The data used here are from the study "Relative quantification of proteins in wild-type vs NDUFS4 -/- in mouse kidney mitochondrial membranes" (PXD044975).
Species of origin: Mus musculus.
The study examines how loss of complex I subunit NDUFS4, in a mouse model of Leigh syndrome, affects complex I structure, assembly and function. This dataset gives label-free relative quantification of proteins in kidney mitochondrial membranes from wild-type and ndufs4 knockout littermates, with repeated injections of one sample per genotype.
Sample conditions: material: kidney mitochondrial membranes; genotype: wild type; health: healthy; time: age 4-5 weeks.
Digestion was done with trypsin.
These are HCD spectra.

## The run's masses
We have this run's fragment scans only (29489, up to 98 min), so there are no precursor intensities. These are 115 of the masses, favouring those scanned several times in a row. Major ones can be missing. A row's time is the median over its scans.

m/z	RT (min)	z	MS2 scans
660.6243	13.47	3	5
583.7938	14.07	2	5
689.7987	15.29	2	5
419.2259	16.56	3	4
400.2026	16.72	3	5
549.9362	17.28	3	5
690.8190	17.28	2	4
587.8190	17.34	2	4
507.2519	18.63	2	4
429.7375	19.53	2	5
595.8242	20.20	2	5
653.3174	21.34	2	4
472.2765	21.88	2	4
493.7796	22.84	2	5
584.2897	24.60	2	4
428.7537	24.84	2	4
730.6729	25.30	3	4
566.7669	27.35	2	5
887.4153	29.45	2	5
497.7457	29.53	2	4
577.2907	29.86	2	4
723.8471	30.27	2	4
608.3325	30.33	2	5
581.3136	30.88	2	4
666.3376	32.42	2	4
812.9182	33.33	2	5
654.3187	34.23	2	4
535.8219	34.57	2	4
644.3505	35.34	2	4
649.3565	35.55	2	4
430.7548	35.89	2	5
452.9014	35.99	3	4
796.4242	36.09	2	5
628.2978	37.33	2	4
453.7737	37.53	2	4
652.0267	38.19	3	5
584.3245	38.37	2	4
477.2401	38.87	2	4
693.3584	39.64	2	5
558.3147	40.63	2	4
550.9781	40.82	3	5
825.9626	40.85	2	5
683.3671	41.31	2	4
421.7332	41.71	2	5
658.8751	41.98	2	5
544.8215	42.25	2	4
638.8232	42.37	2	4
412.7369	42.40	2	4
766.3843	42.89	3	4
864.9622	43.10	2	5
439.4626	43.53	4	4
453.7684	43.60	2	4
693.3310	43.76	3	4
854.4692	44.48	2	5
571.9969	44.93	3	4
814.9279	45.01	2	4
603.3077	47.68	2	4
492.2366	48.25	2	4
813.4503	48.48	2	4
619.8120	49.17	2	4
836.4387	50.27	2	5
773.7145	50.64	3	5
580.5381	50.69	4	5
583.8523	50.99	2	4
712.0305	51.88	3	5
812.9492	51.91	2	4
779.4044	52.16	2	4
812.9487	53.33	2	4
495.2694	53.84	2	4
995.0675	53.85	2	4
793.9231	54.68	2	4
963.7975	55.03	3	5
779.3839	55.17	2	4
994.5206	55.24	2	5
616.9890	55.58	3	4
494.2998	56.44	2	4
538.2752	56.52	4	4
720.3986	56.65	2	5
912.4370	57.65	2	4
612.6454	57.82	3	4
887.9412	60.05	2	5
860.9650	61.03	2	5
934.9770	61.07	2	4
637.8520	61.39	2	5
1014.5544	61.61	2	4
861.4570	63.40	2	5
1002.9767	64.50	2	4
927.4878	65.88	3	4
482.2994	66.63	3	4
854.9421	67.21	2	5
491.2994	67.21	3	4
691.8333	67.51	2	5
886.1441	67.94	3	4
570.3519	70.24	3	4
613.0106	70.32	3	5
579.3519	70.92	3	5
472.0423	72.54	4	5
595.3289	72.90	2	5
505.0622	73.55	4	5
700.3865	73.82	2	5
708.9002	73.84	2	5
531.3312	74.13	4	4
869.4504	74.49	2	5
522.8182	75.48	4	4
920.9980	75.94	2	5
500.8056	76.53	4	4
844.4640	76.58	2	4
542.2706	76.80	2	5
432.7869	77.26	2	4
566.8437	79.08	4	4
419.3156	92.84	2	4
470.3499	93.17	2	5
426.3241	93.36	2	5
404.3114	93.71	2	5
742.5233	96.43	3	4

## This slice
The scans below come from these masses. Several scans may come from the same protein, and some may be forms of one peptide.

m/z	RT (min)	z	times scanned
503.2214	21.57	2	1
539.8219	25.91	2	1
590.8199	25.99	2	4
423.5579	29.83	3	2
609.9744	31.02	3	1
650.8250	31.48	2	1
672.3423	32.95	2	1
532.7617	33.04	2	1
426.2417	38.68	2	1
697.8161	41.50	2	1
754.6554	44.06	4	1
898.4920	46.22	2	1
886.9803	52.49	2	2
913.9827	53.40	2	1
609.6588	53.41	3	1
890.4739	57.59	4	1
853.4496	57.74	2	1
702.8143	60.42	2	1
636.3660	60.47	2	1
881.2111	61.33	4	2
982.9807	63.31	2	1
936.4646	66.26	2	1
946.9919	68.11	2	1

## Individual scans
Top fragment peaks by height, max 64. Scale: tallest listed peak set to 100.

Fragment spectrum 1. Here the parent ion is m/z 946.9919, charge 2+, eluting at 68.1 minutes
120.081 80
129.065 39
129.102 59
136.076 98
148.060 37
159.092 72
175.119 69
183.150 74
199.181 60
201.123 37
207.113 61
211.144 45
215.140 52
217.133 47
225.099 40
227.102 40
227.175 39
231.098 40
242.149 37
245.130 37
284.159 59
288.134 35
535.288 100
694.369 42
Matches: unassigned

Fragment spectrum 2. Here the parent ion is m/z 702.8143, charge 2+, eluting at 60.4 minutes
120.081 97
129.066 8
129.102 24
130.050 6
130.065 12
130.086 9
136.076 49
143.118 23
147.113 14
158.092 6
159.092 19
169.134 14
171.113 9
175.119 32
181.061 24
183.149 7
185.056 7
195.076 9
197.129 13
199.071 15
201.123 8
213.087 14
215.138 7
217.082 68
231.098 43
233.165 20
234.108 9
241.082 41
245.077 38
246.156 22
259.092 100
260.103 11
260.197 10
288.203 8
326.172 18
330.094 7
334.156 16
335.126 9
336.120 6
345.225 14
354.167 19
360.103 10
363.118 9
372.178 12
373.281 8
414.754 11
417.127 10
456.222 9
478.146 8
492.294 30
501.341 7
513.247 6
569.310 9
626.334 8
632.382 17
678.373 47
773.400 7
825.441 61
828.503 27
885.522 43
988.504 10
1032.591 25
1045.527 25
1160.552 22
Matches: {"DEDGYFWFVAR": "99%"}
From: Acyl-coenzyme A synthetase ACSM3, mitochondrial (Acsm3, Q3UNX5)
Ions assigned: imm. F = 120.08; imm. Y = 136.08; internal-VA-CO = 143.12; y1-NH3 = 158.09; imm. W = 159.09; internal-VA = 171.11; y1 = 175.12; a2 = 217.08; b2 = 245.08; y2 = 246.16; internal-FW = 334.16; internal-DGY = 336.12; y3 = 345.23; b3 = 360.10; b4 = 417.13; y4 = 492.29; y5 = 678.37; y6 = 825.44; y7 = 988.50; y8 = 1045.53; y9 = 1160.55

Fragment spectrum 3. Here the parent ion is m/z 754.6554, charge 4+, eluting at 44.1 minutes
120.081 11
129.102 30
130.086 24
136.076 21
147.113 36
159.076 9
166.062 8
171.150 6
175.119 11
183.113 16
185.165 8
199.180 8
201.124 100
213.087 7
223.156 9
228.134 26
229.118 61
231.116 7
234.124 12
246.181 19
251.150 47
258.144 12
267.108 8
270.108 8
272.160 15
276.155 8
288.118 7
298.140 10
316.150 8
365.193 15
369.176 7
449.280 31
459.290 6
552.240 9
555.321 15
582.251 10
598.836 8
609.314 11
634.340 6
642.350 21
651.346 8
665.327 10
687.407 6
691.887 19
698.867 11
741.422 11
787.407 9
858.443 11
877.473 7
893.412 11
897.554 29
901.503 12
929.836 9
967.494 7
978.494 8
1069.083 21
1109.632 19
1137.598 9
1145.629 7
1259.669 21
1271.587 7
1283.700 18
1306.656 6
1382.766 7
Matches: {"VESALIEHPSIAESAVVSSPDPIRGEVVK": "90%"}
From: Acyl-coenzyme A synthetase ACSM3, mitochondrial (Acsm3, Q3UNX5)
Ions assigned: y1-H2O = 129.10; y1-NH3 = 130.09; y1 = 147.11; internal-SA = 159.08; a2 = 201.12; internal-PD = 213.09; b2 = 229.12; y2 = 246.18; internal-SAV = 258.14; internal-EH = 267.11; internal-ESA-H2O = 270.11; internal-SAL = 272.16; internal-ESA = 288.12; b3-H2O = 298.14; b3 = 316.15; b4-H2O = 369.18; y8 2+ = 449.28; y10 2+ = 555.32; y11 2+ = 598.84; y12 2+ = 642.35; y6 = 687.41; y13 2+ = 691.89; y14 2+ = 741.42; y8 = 897.55; y27 3+ = 929.84; y21 2+ = 1069.08; y10 = 1109.63; y22 2+ = 1137.60; y12 = 1283.70; y13 = 1382.77

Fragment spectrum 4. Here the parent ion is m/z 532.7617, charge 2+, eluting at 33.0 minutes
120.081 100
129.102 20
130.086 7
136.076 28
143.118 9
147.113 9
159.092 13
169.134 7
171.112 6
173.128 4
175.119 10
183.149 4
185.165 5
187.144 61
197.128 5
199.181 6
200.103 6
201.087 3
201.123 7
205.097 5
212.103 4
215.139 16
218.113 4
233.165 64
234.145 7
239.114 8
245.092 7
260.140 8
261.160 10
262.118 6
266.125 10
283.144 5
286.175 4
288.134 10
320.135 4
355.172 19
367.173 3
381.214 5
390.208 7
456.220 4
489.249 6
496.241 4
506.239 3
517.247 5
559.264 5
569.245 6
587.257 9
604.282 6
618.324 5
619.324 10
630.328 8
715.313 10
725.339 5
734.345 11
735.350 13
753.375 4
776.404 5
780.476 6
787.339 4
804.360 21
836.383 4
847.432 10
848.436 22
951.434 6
Matches: {"LFGGSFTHQA": "85%"}
From: Tripeptidyl-peptidase 1 (Tpp1, O89023)
Ions assigned: imm. F = 120.08; y2-H2O = 200.10; y2-NH3 = 201.09; y2 = 218.11; a2 = 233.17; b2 = 261.16; internal-FGG = 262.12; y3 = 355.17; internal-THQ = 367.17; y4 = 456.22; y8-NH3 = 787.34; y8 = 804.36; y9 = 951.43

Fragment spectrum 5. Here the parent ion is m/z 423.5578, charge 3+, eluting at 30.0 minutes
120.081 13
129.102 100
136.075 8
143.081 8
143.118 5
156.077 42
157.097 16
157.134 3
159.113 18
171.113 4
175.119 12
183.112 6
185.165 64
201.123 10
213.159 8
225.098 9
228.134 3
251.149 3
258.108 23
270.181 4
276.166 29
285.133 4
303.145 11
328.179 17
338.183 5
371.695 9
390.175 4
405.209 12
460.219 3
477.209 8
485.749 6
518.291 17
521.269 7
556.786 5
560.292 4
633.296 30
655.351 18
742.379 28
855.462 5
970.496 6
Matches: {"GVAADLSHIETR": "99%"}
From: Malate dehydrogenase, mitochondrial (Mdh2, P08249)
Ions assigned: a2 = 129.10; internal-AA = 143.08; internal-VA-CO = 143.12; b2 = 157.10; internal-VA = 171.11; y1 = 175.12; internal-LS-H2O = 183.11; internal-LS = 201.12; internal-SH = 225.10; b3 = 228.13; internal-HI = 251.15; internal-AAD = 258.11; y2 = 276.17; y5 2+ = 328.18; internal-LSH = 338.18; y6 2+ = 371.70; y3 = 405.21; y8 2+ = 485.75; y4 = 518.29; y9 2+ = 521.27; y10 2+ = 556.79; y5 = 655.35; y6 = 742.38; y7 = 855.46; y8 = 970.50

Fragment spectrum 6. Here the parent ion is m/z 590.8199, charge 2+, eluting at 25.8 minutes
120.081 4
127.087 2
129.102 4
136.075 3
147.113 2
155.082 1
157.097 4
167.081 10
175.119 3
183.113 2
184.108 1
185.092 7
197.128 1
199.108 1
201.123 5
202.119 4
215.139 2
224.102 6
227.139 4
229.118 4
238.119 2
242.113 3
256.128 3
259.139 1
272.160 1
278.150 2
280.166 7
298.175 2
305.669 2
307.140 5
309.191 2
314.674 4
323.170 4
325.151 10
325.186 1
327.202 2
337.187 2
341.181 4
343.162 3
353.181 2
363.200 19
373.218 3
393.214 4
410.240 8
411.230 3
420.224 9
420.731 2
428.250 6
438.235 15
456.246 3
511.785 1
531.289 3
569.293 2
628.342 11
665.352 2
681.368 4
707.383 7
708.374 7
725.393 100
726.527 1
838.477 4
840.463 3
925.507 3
Matches: {"VQDLEAHLQK": "60%"}
From: Golgin subfamily A member 4 (Golga4, Q91VW5), if the peptide is right
Ions assigned: y1-H2O = 129.10; y1 = 147.11; internal-DL-CO = 201.12; internal-DL = 229.12; b3-H2O = 325.15; b3 = 343.16; y6 2+ = 363.20; y7-NH3 2+ = 411.23; a4 = 428.25; b4-H2O = 438.24; b4 = 456.25; y6-H2O = 707.38; y6-NH3 = 708.37; y6 = 725.39; y7 = 838.48

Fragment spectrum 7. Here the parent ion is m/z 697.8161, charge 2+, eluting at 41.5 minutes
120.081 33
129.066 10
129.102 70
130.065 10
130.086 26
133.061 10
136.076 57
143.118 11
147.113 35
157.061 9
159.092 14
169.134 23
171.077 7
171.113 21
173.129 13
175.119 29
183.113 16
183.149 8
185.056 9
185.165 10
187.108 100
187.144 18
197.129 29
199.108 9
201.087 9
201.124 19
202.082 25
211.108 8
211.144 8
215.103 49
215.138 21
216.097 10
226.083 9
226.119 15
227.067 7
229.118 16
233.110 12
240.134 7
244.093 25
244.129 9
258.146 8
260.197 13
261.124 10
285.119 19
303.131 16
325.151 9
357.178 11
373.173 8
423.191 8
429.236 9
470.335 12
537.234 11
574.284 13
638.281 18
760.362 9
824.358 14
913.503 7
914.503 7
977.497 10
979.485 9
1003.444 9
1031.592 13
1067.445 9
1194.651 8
Matches: {"DVLDQWTNM[Oxidation]EK": "99%"}
From: Acyl-coenzyme A synthetase ACSM3, mitochondrial (Acsm3, Q3UNX5)
Ions assigned: y1-H2O = 129.10; y1-NH3 = 130.09; y1 = 147.11; imm. W = 159.09; a2 = 187.11; b2 = 215.10; y2-H2O = 258.15; internal-LDQ = 357.18; y3 = 423.19; y4 = 537.23; y5-CH4SO = 574.28; y5 = 638.28; y6-CH4SO = 760.36; y6 = 824.36; y8-CH4SO = 1003.44; y8 = 1067.45

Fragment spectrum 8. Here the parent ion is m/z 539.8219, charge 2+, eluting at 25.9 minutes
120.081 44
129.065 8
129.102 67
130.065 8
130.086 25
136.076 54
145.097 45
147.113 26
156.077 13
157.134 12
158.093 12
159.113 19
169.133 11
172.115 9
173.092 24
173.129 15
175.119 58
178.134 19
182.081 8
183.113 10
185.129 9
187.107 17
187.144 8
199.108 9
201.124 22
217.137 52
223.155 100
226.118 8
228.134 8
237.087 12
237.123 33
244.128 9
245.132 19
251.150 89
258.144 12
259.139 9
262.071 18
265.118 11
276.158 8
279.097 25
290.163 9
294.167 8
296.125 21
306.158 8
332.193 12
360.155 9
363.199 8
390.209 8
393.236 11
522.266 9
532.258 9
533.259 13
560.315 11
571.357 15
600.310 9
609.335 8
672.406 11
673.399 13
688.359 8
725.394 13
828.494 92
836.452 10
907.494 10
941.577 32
Matches: {"HLGVTPSVLR": "99%"}
From: Tripeptidyl-peptidase 1 (Tpp1, O89023)
Ions assigned: y1-NH3 = 158.09; y1 = 175.12; a2 = 223.16; b2 = 251.15; internal-GVT = 258.14; b3-H2O = 290.16; b6-H2O 2+ = 294.17; y5 = 571.36; y6 = 672.41; y8 = 828.49; y9 = 941.58

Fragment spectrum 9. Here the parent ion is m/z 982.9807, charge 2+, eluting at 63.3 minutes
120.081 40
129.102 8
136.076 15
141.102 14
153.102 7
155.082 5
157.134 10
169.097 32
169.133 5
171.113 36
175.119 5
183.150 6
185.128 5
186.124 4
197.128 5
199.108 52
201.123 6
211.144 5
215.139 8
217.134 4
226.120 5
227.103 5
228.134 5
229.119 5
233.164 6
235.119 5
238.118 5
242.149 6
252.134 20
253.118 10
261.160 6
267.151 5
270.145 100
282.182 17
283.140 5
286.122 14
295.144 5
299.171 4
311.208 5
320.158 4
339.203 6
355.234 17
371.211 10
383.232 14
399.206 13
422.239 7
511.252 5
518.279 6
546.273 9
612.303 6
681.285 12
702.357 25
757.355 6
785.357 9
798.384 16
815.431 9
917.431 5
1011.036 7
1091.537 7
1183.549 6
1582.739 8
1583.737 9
Matches: {"TPALGGDYVGVHPMGLFFS": "85%"}
From: Acyl-coenzyme A amino acid N-acyltransferase 1 (Acnat1, A2AKK5) (or a close relative)
Ions assigned: imm. F = 120.08; imm. Y = 136.08; internal-PA-CO = 141.10; internal-AL-CO = 157.13; internal-PA = 169.10; a2 = 171.11; internal-AL = 185.13; b2 = 199.11; internal-LGG = 228.13; internal-LF-CO = 233.16; internal-HP = 235.12; a3 = 242.15; b3-H2O = 252.13; y2 = 253.12; internal-LF = 261.16; internal-FF-CO = 267.15; b3 = 270.15; internal-PAL = 282.18; internal-PMG = 286.12; internal-FF = 295.14; internal-ALGG = 299.17; internal-YVG = 320.16; internal-PALG = 339.20; a4 = 355.23; b4 = 383.23; internal-PMGL = 399.21; b5-H2O = 422.24; internal-PALGGD = 511.25; y10 2+ = 546.27; b7 = 612.30; b8-H2O = 757.36; y7 = 798.38; y8-H2O = 917.43; y10 = 1091.54; y15 = 1582.74; y15 iso1 = 1583.74

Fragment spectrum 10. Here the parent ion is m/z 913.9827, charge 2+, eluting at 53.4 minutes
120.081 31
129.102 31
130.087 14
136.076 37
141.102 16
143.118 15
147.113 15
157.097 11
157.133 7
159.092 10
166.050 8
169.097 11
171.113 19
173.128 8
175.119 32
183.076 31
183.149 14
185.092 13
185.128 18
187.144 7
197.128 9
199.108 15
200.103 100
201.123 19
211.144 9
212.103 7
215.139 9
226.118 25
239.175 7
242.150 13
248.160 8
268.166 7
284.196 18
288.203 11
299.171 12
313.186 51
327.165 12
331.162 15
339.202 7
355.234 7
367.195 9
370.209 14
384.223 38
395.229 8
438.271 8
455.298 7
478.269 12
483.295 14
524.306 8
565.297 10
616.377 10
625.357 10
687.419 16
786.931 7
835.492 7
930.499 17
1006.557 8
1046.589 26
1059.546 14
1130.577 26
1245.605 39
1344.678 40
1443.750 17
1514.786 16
Matches: {"AQIAVVDAENEATNLLR": "99%"}
From: Villin-like protein (Vill, Q91YD6)
Ions assigned: internal-AV-CO = 143.12; internal-IA-CO = 157.13; internal-AV = 171.11; y1 = 175.12; b2-NH3 = 183.08; internal-IA = 185.13; b2 = 200.10; internal-QI = 242.15; internal-IAV = 284.20; y2 = 288.20; b3 = 313.19; b4-NH3 = 367.20; b4 = 384.22; a5 = 455.30; b5 = 483.30; y5 = 616.38; y6 = 687.42; y8 = 930.50; y9 = 1059.55; y10 = 1130.58; y11 = 1245.61; y12 = 1344.68; y13 = 1443.75; y14 = 1514.79

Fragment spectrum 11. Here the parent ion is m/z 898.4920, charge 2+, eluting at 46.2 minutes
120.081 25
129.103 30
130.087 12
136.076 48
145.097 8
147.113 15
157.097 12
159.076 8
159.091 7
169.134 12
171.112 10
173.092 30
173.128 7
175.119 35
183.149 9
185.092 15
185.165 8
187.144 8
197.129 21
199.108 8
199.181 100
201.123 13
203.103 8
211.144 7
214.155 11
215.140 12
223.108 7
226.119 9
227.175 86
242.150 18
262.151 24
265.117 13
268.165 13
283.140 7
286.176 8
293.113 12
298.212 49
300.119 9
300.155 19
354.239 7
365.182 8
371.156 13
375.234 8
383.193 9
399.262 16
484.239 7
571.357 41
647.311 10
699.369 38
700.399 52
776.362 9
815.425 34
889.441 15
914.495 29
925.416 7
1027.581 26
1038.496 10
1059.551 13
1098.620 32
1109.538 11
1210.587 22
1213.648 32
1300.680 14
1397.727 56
Matches: {"LIATPSN[Deamidated]ALVDEPVSIR": "99%"}
From: Acyl-coenzyme A amino acid N-acyltransferase 1 (Acnat1, A2AKK5) (or a close relative)
Ions assigned: internal-AT-CO = 145.10; internal-PS-CO = 157.10; internal-PV-CO = 169.13; internal-TP-CO = 171.11; internal-AT = 173.09; internal-SI-CO = 173.13; y1 = 175.12; internal-PS = 185.09; internal-PV = 197.13; internal-TP = 199.11; a2 = 199.18; internal-SI = 201.12; b2 = 227.18; internal-IAT-H2O = 268.17; internal-IAT = 286.18; b3 = 298.21; internal-PSN[Deamidated] = 300.12; internal-N[Deamidated]AL = 300.16; internal-PSN[Deamidated]A = 371.16; y3 = 375.23; b4 = 399.26; internal-PSN[Deamidated]AL = 484.24; y5 = 571.36; y13 2+ = 699.37; y6 = 700.40; y7 = 815.43; y8 = 914.50; y9 = 1027.58; y10 = 1098.62; y11 = 1213.65; y12 = 1300.68; y13 = 1397.73

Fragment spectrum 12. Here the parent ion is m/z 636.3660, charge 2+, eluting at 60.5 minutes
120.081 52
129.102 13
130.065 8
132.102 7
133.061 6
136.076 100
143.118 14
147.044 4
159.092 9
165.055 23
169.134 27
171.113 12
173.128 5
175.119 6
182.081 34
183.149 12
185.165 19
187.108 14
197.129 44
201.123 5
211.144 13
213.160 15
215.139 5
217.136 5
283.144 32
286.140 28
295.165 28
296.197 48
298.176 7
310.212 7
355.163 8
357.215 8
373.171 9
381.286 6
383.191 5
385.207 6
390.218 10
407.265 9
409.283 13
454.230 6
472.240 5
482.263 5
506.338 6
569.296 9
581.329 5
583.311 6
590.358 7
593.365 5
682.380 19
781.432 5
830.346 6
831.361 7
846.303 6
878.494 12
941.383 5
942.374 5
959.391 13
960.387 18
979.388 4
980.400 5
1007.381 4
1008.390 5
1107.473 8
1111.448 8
Matches: {"VADVSPIPVVLY": "99%"}
From: 4-hydroxy-2-oxoglutarate aldolase, mitochondrial (Hoga1, Q9DCU9)
Ions assigned: imm. Y = 136.08; a2 = 143.12; b2 = 171.11; y1 = 182.08; b3 = 286.14; y2 = 295.17; internal-PVV = 296.20; internal-SPI = 298.18; internal-IPV = 310.21; a4 = 357.22; internal-ADVS = 373.17; b4 = 385.21; internal-PIPV = 407.27; internal-IPVV = 409.28; b5-H2O = 454.23; b5 = 472.24; b6 = 569.30; y5 = 590.36; b7 = 682.38; b9 = 878.49

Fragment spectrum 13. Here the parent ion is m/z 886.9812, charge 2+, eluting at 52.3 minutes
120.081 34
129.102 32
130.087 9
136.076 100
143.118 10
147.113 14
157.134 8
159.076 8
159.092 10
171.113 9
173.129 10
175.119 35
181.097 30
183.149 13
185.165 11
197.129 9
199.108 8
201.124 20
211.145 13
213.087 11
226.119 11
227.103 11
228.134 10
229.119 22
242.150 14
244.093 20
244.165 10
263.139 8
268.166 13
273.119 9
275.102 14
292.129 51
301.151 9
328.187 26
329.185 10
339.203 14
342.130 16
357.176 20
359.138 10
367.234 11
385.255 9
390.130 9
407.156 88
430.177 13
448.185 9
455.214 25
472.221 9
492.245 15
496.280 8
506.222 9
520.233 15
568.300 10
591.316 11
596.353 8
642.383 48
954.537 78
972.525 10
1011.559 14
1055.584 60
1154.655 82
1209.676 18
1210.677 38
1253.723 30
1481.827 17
Matches: {"YQDLVVTPIQQALER": "99%"}
From: Acyl-coenzyme A amino acid N-acyltransferase 1 (Acnat1, A2AKK5)
Ions assigned: imm. Y = 136.08; internal-TP-CO = 171.11; internal-VT-CO = 173.13; y1 = 175.12; internal-TP-H2O = 181.10; internal-PI-CO = 183.15; internal-TP = 199.11; internal-VT = 201.12; internal-PI = 211.15; internal-DL = 229.12; internal-IQ = 242.15; internal-QD = 244.09; b2-NH3 = 275.10; b2 = 292.13; internal-DLV = 328.19; internal-PIQ = 339.20; internal-QDL = 357.18; b3-NH3 = 390.13; b3 = 407.16; y8 = 954.54; b9-H2O = 1011.56; y9 = 1055.58; y10 = 1154.66; y11 = 1253.72; y13 = 1481.83

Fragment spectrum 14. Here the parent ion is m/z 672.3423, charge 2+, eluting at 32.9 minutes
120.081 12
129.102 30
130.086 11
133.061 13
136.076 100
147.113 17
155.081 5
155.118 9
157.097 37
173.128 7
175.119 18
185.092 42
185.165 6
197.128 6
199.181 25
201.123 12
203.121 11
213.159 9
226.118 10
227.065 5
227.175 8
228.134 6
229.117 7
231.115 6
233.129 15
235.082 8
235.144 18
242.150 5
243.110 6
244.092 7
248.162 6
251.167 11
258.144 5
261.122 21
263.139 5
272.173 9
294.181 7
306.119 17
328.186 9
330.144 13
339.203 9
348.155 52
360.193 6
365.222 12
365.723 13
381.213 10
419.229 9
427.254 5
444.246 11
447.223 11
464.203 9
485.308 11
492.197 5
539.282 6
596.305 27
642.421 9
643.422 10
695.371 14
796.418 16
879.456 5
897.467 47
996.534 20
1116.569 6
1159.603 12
Matches: {"SPYVTTVGGTSFK": "90%"}
From: Tripeptidyl-peptidase 1 (Tpp1, O89023)
Ions assigned: imm. F = 120.08; y1-H2O = 129.10; y1-NH3 = 130.09; imm. Y = 136.08; y1 = 147.11; a2 = 157.10; internal-VT-CO = 173.13; b2 = 185.09; internal-VT = 201.12; internal-PY-CO = 233.13; internal-YV-CO = 235.14; internal-TVG = 258.14; internal-PY = 261.12; internal-YV = 263.14; y2 = 294.18; b3-H2O = 330.14; b3 = 348.16; internal-PYV = 360.19; y3 = 381.21; a4 = 419.23; b4 = 447.22; y5 = 539.28; y6 = 596.31; y7 = 695.37; y8 = 796.42; y9-H2O = 879.46; y9 = 897.47; y10 = 996.53; y11 = 1159.60

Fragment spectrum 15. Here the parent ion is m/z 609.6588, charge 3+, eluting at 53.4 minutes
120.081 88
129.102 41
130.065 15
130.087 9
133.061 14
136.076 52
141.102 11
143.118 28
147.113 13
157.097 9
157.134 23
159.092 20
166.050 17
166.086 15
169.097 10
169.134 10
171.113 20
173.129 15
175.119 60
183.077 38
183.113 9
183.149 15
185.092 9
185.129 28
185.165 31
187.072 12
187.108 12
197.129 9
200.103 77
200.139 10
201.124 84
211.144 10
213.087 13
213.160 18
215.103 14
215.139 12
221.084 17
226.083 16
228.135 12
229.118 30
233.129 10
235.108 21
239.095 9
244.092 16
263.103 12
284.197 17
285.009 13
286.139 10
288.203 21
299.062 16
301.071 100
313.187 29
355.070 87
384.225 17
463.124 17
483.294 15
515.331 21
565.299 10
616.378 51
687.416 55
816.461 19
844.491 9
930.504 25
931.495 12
The same neutral mass as scan 10, in a different charge state and at about the same time. Shared peaks include scan 10's b3, b4, b5, y1, y2, y5, y6 and y8.
Matches: {"AQIAVVDAENEATNLLR": "99%"}
From: Villin-like protein (Vill, Q91YD6)
Ions assigned: y1 = 175.12; b2-NH3 = 183.08; b2 = 200.10; internal-IAV = 284.20; internal-VDA = 286.14; y2 = 288.20; b3 = 313.19; b4 = 384.23; b5 = 483.29; y4 = 515.33; y5 = 616.38; y6 = 687.42; y7 = 816.46; y8 = 930.50

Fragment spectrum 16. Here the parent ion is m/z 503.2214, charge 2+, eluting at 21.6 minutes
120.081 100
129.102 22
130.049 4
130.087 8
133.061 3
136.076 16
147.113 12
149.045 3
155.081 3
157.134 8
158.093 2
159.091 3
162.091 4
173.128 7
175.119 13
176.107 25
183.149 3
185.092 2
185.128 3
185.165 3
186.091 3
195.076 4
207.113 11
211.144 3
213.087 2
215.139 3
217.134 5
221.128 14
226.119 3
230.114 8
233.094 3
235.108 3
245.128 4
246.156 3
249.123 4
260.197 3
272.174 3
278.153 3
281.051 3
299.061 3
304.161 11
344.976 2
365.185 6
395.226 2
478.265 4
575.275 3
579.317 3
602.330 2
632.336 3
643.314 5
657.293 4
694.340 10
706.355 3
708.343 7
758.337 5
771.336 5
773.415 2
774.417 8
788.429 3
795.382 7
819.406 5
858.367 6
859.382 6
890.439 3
Matches: {"FSNYESMK": "90%"}
From: Acyl-coenzyme A synthetase ACSM3, mitochondrial (Acsm3, Q3UNX5)
Ions assigned: imm. F = 120.08; y1-H2O = 129.10; y1-NH3 = 130.09; imm. Y = 136.08; y1 = 147.11; a2 = 207.11; b2 = 235.11; y2 = 278.15; y3 = 365.19; y5 = 657.29; y6 = 771.34; y7 = 858.37

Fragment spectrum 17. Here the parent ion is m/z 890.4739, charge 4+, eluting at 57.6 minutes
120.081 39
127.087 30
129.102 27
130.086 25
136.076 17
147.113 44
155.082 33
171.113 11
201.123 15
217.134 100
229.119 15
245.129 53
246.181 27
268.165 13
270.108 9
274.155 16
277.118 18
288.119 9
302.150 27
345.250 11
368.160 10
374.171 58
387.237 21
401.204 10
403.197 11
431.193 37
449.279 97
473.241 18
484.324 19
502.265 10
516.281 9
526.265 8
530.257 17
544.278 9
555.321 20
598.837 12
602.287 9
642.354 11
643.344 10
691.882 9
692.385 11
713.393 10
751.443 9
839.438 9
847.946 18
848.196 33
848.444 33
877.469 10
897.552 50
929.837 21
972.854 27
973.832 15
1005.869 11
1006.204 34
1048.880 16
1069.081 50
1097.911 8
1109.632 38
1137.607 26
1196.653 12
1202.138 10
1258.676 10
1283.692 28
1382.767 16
Compared with scan 3, this peptide measures about 543.27 Da heavier. Shared peaks include scan 3's y11 2+, y12, y12 2+, y13, y13 2+, y21 2+, y22 2+ and y27 3+.
Matches: {"IGPFEVESALIEHPSIAESAVVSSPDPIRGEVVK": "99%"}
From: Acyl-coenzyme A synthetase ACSM3, mitochondrial (Acsm3, Q3UNX5)
Ions assigned: imm. F = 120.08; internal-GP-CO = 127.09; y1-H2O = 129.10; y1-NH3 = 130.09; y1 = 147.11; internal-GP = 155.08; b2 = 171.11; internal-SI = 201.12; internal-PF-CO = 217.13; internal-EV = 229.12; internal-PF = 245.13; y2 = 246.18; b3 = 268.17; internal-ESA-H2O = 270.11; internal-FE = 277.12; internal-ESA = 288.12; internal-GPF = 302.15; y3 = 345.25; internal-PFE = 374.17; internal-ESAL = 401.20; internal-GPFE = 431.19; y8 2+ = 449.28; internal-PFEV = 473.24; a5 = 516.28; b5-H2O = 526.27; b5 = 544.28; y10 2+ = 555.32; y11 2+ = 598.84; internal-PFEVE = 602.29; y12 2+ = 642.35; b6 = 643.34; y13 2+ = 691.88; y13 2+ iso1 = 692.39; y32 4+ = 847.95; y32 4+ iso1 = 848.20; y32 4+ iso2 = 848.44; y8 = 897.55; y27 3+ = 929.84; y28 3+ = 972.85; y29 3+ = 1005.87; y29 3+ iso1 = 1006.20; y30 3+ = 1048.88; y21 2+ = 1069.08; y31 3+ = 1097.91; y10 = 1109.63; y22 2+ = 1137.61; y11 = 1196.65; y23 2+ = 1202.14; y24 2+ = 1258.68; y12 = 1283.69; y13 = 1382.77

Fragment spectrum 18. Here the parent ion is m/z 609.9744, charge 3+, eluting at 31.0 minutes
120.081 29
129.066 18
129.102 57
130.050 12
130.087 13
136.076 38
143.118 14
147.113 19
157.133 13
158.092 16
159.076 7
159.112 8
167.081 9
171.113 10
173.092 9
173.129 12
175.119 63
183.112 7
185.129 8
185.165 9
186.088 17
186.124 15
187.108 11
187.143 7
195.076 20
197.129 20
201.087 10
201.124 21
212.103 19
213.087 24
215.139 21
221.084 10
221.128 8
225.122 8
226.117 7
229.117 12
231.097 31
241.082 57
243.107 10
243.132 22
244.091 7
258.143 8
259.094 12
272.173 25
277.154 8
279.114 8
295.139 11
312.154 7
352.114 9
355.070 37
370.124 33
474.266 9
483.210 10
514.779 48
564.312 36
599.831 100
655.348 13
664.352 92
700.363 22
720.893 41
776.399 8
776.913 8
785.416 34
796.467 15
Matches: {"EEELEAVTARPEAVER": "99%"}
From: Bcl-2-like protein 13 (Bcl2l13, P59017)
Ions assigned: internal-AV-CO = 143.12; y1-NH3 = 158.09; internal-AV = 171.11; internal-TA = 173.09; internal-VT-CO = 173.13; y1 = 175.12; internal-VT-H2O = 183.11; internal-EA = 201.09; internal-VT = 201.12; internal-EL-CO = 215.14; internal-EL-H2O = 225.12; internal-VE = 229.12; a2 = 231.10; b2-H2O = 241.08; internal-EL = 243.13; b2 = 259.09; b3-H2O = 370.12; y4 = 474.27; b4-H2O = 483.21; y9 2+ = 514.78; y10 2+ = 564.31; y11 2+ = 599.83; y12-H2O 2+ = 655.35; y12 2+ = 664.35; y6 = 700.36; y13 2+ = 720.89; y14 2+ = 785.42

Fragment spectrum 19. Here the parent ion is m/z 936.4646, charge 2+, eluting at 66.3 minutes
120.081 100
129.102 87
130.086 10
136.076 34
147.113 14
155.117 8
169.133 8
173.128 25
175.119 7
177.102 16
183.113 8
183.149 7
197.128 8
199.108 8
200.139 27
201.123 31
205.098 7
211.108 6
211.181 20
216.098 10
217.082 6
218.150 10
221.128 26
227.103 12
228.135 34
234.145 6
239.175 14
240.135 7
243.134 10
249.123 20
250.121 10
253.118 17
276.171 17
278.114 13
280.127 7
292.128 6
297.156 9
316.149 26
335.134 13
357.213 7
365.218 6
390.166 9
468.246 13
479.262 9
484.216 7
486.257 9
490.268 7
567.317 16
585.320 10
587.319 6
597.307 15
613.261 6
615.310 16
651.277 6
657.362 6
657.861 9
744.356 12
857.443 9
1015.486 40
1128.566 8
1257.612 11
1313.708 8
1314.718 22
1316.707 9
Matches: {"[Gln->pyro-Glu]-QDFKIEIPEYFNFAK": "99%"}
From: Acyl-coenzyme A synthetase ACSM3, mitochondrial (Acsm3, Q3UNX5)
Ions assigned: imm. F = 120.08; y1-H2O = 129.10; y1-NH3 = 130.09; imm. Y = 136.08; y1 = 147.11; y2-H2O = 200.14; y2-NH3 = 201.12; y2 = 218.15; y3 = 365.22; internal-PEY = 390.17; y4 = 479.26; b4-H2O = 484.22; a5 = 587.32; b5-H2O = 597.31; b5 = 615.31; internal-PEYFN = 651.28; b6 = 744.36; b7 = 857.44; y8 = 1015.49; y9 = 1128.57; y10 = 1257.61

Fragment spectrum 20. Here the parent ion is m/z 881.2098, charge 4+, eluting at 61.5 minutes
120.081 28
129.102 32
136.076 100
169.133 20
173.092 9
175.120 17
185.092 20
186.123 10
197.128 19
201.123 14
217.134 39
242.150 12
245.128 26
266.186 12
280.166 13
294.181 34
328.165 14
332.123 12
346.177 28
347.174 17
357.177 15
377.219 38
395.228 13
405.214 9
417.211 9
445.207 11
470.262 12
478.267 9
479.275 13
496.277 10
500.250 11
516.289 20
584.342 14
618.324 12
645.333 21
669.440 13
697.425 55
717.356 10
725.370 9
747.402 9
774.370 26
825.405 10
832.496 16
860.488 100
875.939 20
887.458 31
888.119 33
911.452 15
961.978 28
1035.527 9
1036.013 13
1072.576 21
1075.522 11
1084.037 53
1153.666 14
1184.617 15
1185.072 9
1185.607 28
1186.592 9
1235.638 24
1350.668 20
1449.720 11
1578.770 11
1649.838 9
Matches: {"KVDIAGIYPPVTTPFTATAEVDYGKLEENLNR": "99%"}
From: 4-hydroxy-2-oxoglutarate aldolase, mitochondrial (Hoga1, Q9DCU9)
Ions assigned: imm. F = 120.08; imm. Y = 136.08; internal-PV-CO = 169.13; internal-TA = 173.09; y1 = 175.12; internal-GK = 186.12; internal-PV = 197.13; internal-VT = 201.12; internal-PF-CO = 217.13; internal-IAG = 242.15; internal-PF = 245.13; internal-PPV = 294.18; internal-TPF-H2O = 328.17; internal-TPF = 346.18; internal-ENL = 357.18; internal-PPVT = 395.23; internal-AGIY = 405.21; internal-PFTA = 417.21; b9 2+ = 479.28; internal-PPVTT = 496.28; y4 = 516.29; b6 = 584.34; y10 2+ = 618.32; y5 = 645.33; b7 = 697.43; y12 2+ = 725.37; y6 = 774.37; y14 2+ = 825.41; a8 = 832.50; b8 = 860.49; y15 2+ = 875.94; y7 = 887.46; y24 3+ = 888.12; y16 2+ = 911.45; y17 2+ = 961.98; y9 = 1072.58; y19-NH3 2+ = 1075.52; y19 2+ = 1084.04; b11 = 1153.67; y10 = 1235.64; y11 = 1350.67; y12 = 1449.72; y13 = 1578.77

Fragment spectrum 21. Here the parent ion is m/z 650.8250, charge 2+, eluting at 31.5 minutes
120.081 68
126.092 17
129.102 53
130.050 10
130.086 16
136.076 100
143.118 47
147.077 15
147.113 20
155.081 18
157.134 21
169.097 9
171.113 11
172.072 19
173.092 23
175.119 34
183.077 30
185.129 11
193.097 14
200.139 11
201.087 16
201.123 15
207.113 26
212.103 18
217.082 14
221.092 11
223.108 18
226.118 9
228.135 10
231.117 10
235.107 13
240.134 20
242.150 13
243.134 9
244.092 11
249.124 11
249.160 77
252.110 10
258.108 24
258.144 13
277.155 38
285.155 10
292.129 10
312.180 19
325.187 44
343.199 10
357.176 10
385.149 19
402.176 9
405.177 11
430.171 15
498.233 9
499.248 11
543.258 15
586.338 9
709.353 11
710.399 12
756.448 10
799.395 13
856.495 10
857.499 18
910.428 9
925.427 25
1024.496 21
Matches: {"IYVSESFQEAK": "75%"}
From: Transcription factor A, mitochondrial (Tfam, P40630), if the peptide is right
Ions assigned: imm. F = 120.08; y1-H2O = 129.10; y1-NH3 = 130.09; imm. Y = 136.08; y1 = 147.11; y2-H2O = 200.14; y2-NH3 = 201.12; a2 = 249.16; b2 = 277.16; internal-FQE = 405.18; y6 = 709.35; y8 = 925.43; y9 = 1024.50

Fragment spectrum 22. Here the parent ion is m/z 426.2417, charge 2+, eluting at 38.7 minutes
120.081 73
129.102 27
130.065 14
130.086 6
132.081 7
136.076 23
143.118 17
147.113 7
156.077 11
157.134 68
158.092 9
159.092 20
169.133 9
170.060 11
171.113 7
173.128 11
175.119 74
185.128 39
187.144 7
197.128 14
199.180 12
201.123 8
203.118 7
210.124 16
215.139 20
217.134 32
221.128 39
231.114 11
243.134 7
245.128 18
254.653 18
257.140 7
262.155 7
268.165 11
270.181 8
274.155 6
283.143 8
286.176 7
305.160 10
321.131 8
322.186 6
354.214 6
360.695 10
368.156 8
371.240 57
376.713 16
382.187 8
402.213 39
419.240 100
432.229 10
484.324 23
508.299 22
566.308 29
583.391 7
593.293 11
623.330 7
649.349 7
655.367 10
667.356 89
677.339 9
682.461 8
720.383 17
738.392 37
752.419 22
Matches: {"LATFPFR": "99%"}
From: 4-hydroxy-2-oxoglutarate aldolase, mitochondrial (Hoga1, Q9DCU9)
Ions assigned: imm. F = 120.08; a2 = 157.13; y1-NH3 = 158.09; y1 = 175.12; b2 = 185.13; internal-FP-CO = 217.13; internal-FP = 245.13; b3-H2O = 268.17; b3 = 286.18; y2-NH3 = 305.16; y2 = 322.19; y6-H2O 2+ = 360.70; y3-NH3 = 402.21; y3 = 419.24; y4 = 566.31; y5-H2O = 649.35; y5 = 667.36; y6-H2O = 720.38; y6 = 738.39

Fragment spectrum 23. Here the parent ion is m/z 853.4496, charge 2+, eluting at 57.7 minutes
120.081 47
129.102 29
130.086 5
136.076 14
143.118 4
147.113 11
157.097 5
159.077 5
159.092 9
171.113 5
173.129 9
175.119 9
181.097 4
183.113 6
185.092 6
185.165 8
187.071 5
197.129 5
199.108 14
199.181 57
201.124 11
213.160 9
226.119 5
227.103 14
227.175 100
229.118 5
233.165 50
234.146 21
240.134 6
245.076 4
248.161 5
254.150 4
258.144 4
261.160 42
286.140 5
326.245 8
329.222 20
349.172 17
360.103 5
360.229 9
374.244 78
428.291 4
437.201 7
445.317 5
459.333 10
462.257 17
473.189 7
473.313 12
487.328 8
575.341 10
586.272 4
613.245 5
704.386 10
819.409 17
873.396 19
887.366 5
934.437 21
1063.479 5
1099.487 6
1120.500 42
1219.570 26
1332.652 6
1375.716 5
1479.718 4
Matches: {"ILFIVGEN[Deamidated]DELLDSK": "99%"}
From: Acyl-coenzyme A amino acid N-acyltransferase 1 (Acnat1, A2AKK5)
Ions assigned: imm. F = 120.08; y1-H2O = 129.10; y1-NH3 = 130.09; y1 = 147.11; internal-VG = 157.10; internal-GE-CO = 159.08; internal-IV-CO = 185.17; internal-GE = 187.07; a2 = 199.18; internal-LD-CO = 201.12; internal-IV = 213.16; b2 = 227.18; internal-LD = 229.12; internal-LF-CO = 233.17; y2 = 234.15; internal-EN[Deamidated] = 245.08; internal-LF = 261.16; internal-VGE = 286.14; y3 = 349.17; internal-EN[Deamidated]D = 360.10; internal-FIV = 360.23; b3 = 374.24; a4 = 459.33; y4 = 462.26; internal-N[Deamidated]DEL = 473.19; internal-LFIV = 473.31; b4 = 487.33; y5 = 575.34; y6 = 704.39; y7 = 819.41; y8 = 934.44; y9 = 1063.48; y10 = 1120.50; y11 = 1219.57; y12 = 1332.65; y13 = 1479.72

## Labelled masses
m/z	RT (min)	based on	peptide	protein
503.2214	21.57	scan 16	FSNYESMK	Acsm3
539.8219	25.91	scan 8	HLGVTPSVLR	Tpp1
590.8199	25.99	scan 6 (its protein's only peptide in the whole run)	VQDLEAHLQK (uncertain)	Golga4, if the peptide is right (rests on one peptide)
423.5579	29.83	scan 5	GVAADLSHIETR	Mdh2
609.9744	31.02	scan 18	EEELEAVTARPEAVER	Bcl2l13
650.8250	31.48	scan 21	IYVSESFQEAK (uncertain)	Tfam, if the peptide is right
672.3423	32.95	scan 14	SPYVTTVGGTSFK	Tpp1
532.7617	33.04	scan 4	LFGGSFTHQA	Tpp1
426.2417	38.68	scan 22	LATFPFR	Hoga1
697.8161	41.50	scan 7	DVLDQWTNM[Oxidation]EK	Acsm3
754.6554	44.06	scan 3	VESALIEHPSIAESAVVSSPDPIRGEVVK	Acsm3
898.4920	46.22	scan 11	LIATPSN[Deamidated]ALVDEPVSIR	Acnat1 (or a close relative)
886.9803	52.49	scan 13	YQDLVVTPIQQALER	Acnat1
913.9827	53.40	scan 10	AQIAVVDAENEATNLLR	Vill
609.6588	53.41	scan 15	AQIAVVDAENEATNLLR	Vill
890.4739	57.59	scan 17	IGPFEVESALIEHPSIAESAVVSSPDPIRGEVVK	Acsm3
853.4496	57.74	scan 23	ILFIVGEN[Deamidated]DELLDSK	Acnat1
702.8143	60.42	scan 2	DEDGYFWFVAR	Acsm3
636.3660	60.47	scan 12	VADVSPIPVVLY	Hoga1
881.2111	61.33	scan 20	KVDIAGIYPPVTTPFTATAEVDYGKLEENLNR	Hoga1
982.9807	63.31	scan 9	TPALGGDYVGVHPMGLFFS	Acnat1 (or a close relative)
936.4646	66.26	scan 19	[Gln->pyro-Glu]-QDFKIEIPEYFNFAK	Acsm3
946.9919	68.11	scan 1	not assigned	-

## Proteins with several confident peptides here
- Scans 2, 3, 7, 16, 17 and 19: 6 peptides of Acyl-coenzyme A synthetase ACSM3, mitochondrial (Acsm3, Q3UNX5). These scans cover residues 34-67, 460-470 and 482-515 of its 580 residues.
- Scans 4, 8 and 14: 3 peptides of Tripeptidyl-peptidase 1 (Tpp1, O89023). These scans cover residues 196-205, 245-254 and 381-393 of its 562 residues.
- Scans 9, 11, 13 and 23: 4 peptides of Acyl-coenzyme A amino acid N-acyltransferase 1 (Acnat1, A2AKK5). These scans cover residues 5-21, 64-82, 270-284 and 317-331 of its 416 residues. 2 of the peptides could also come from a close relative.
- Scans 12, 20 and 22: 3 peptides of 4-hydroxy-2-oxoglutarate aldolase, mitochondrial (Hoga1, Q9DCU9). These scans cover residues 26-64 and 151-162 of its 321 residues.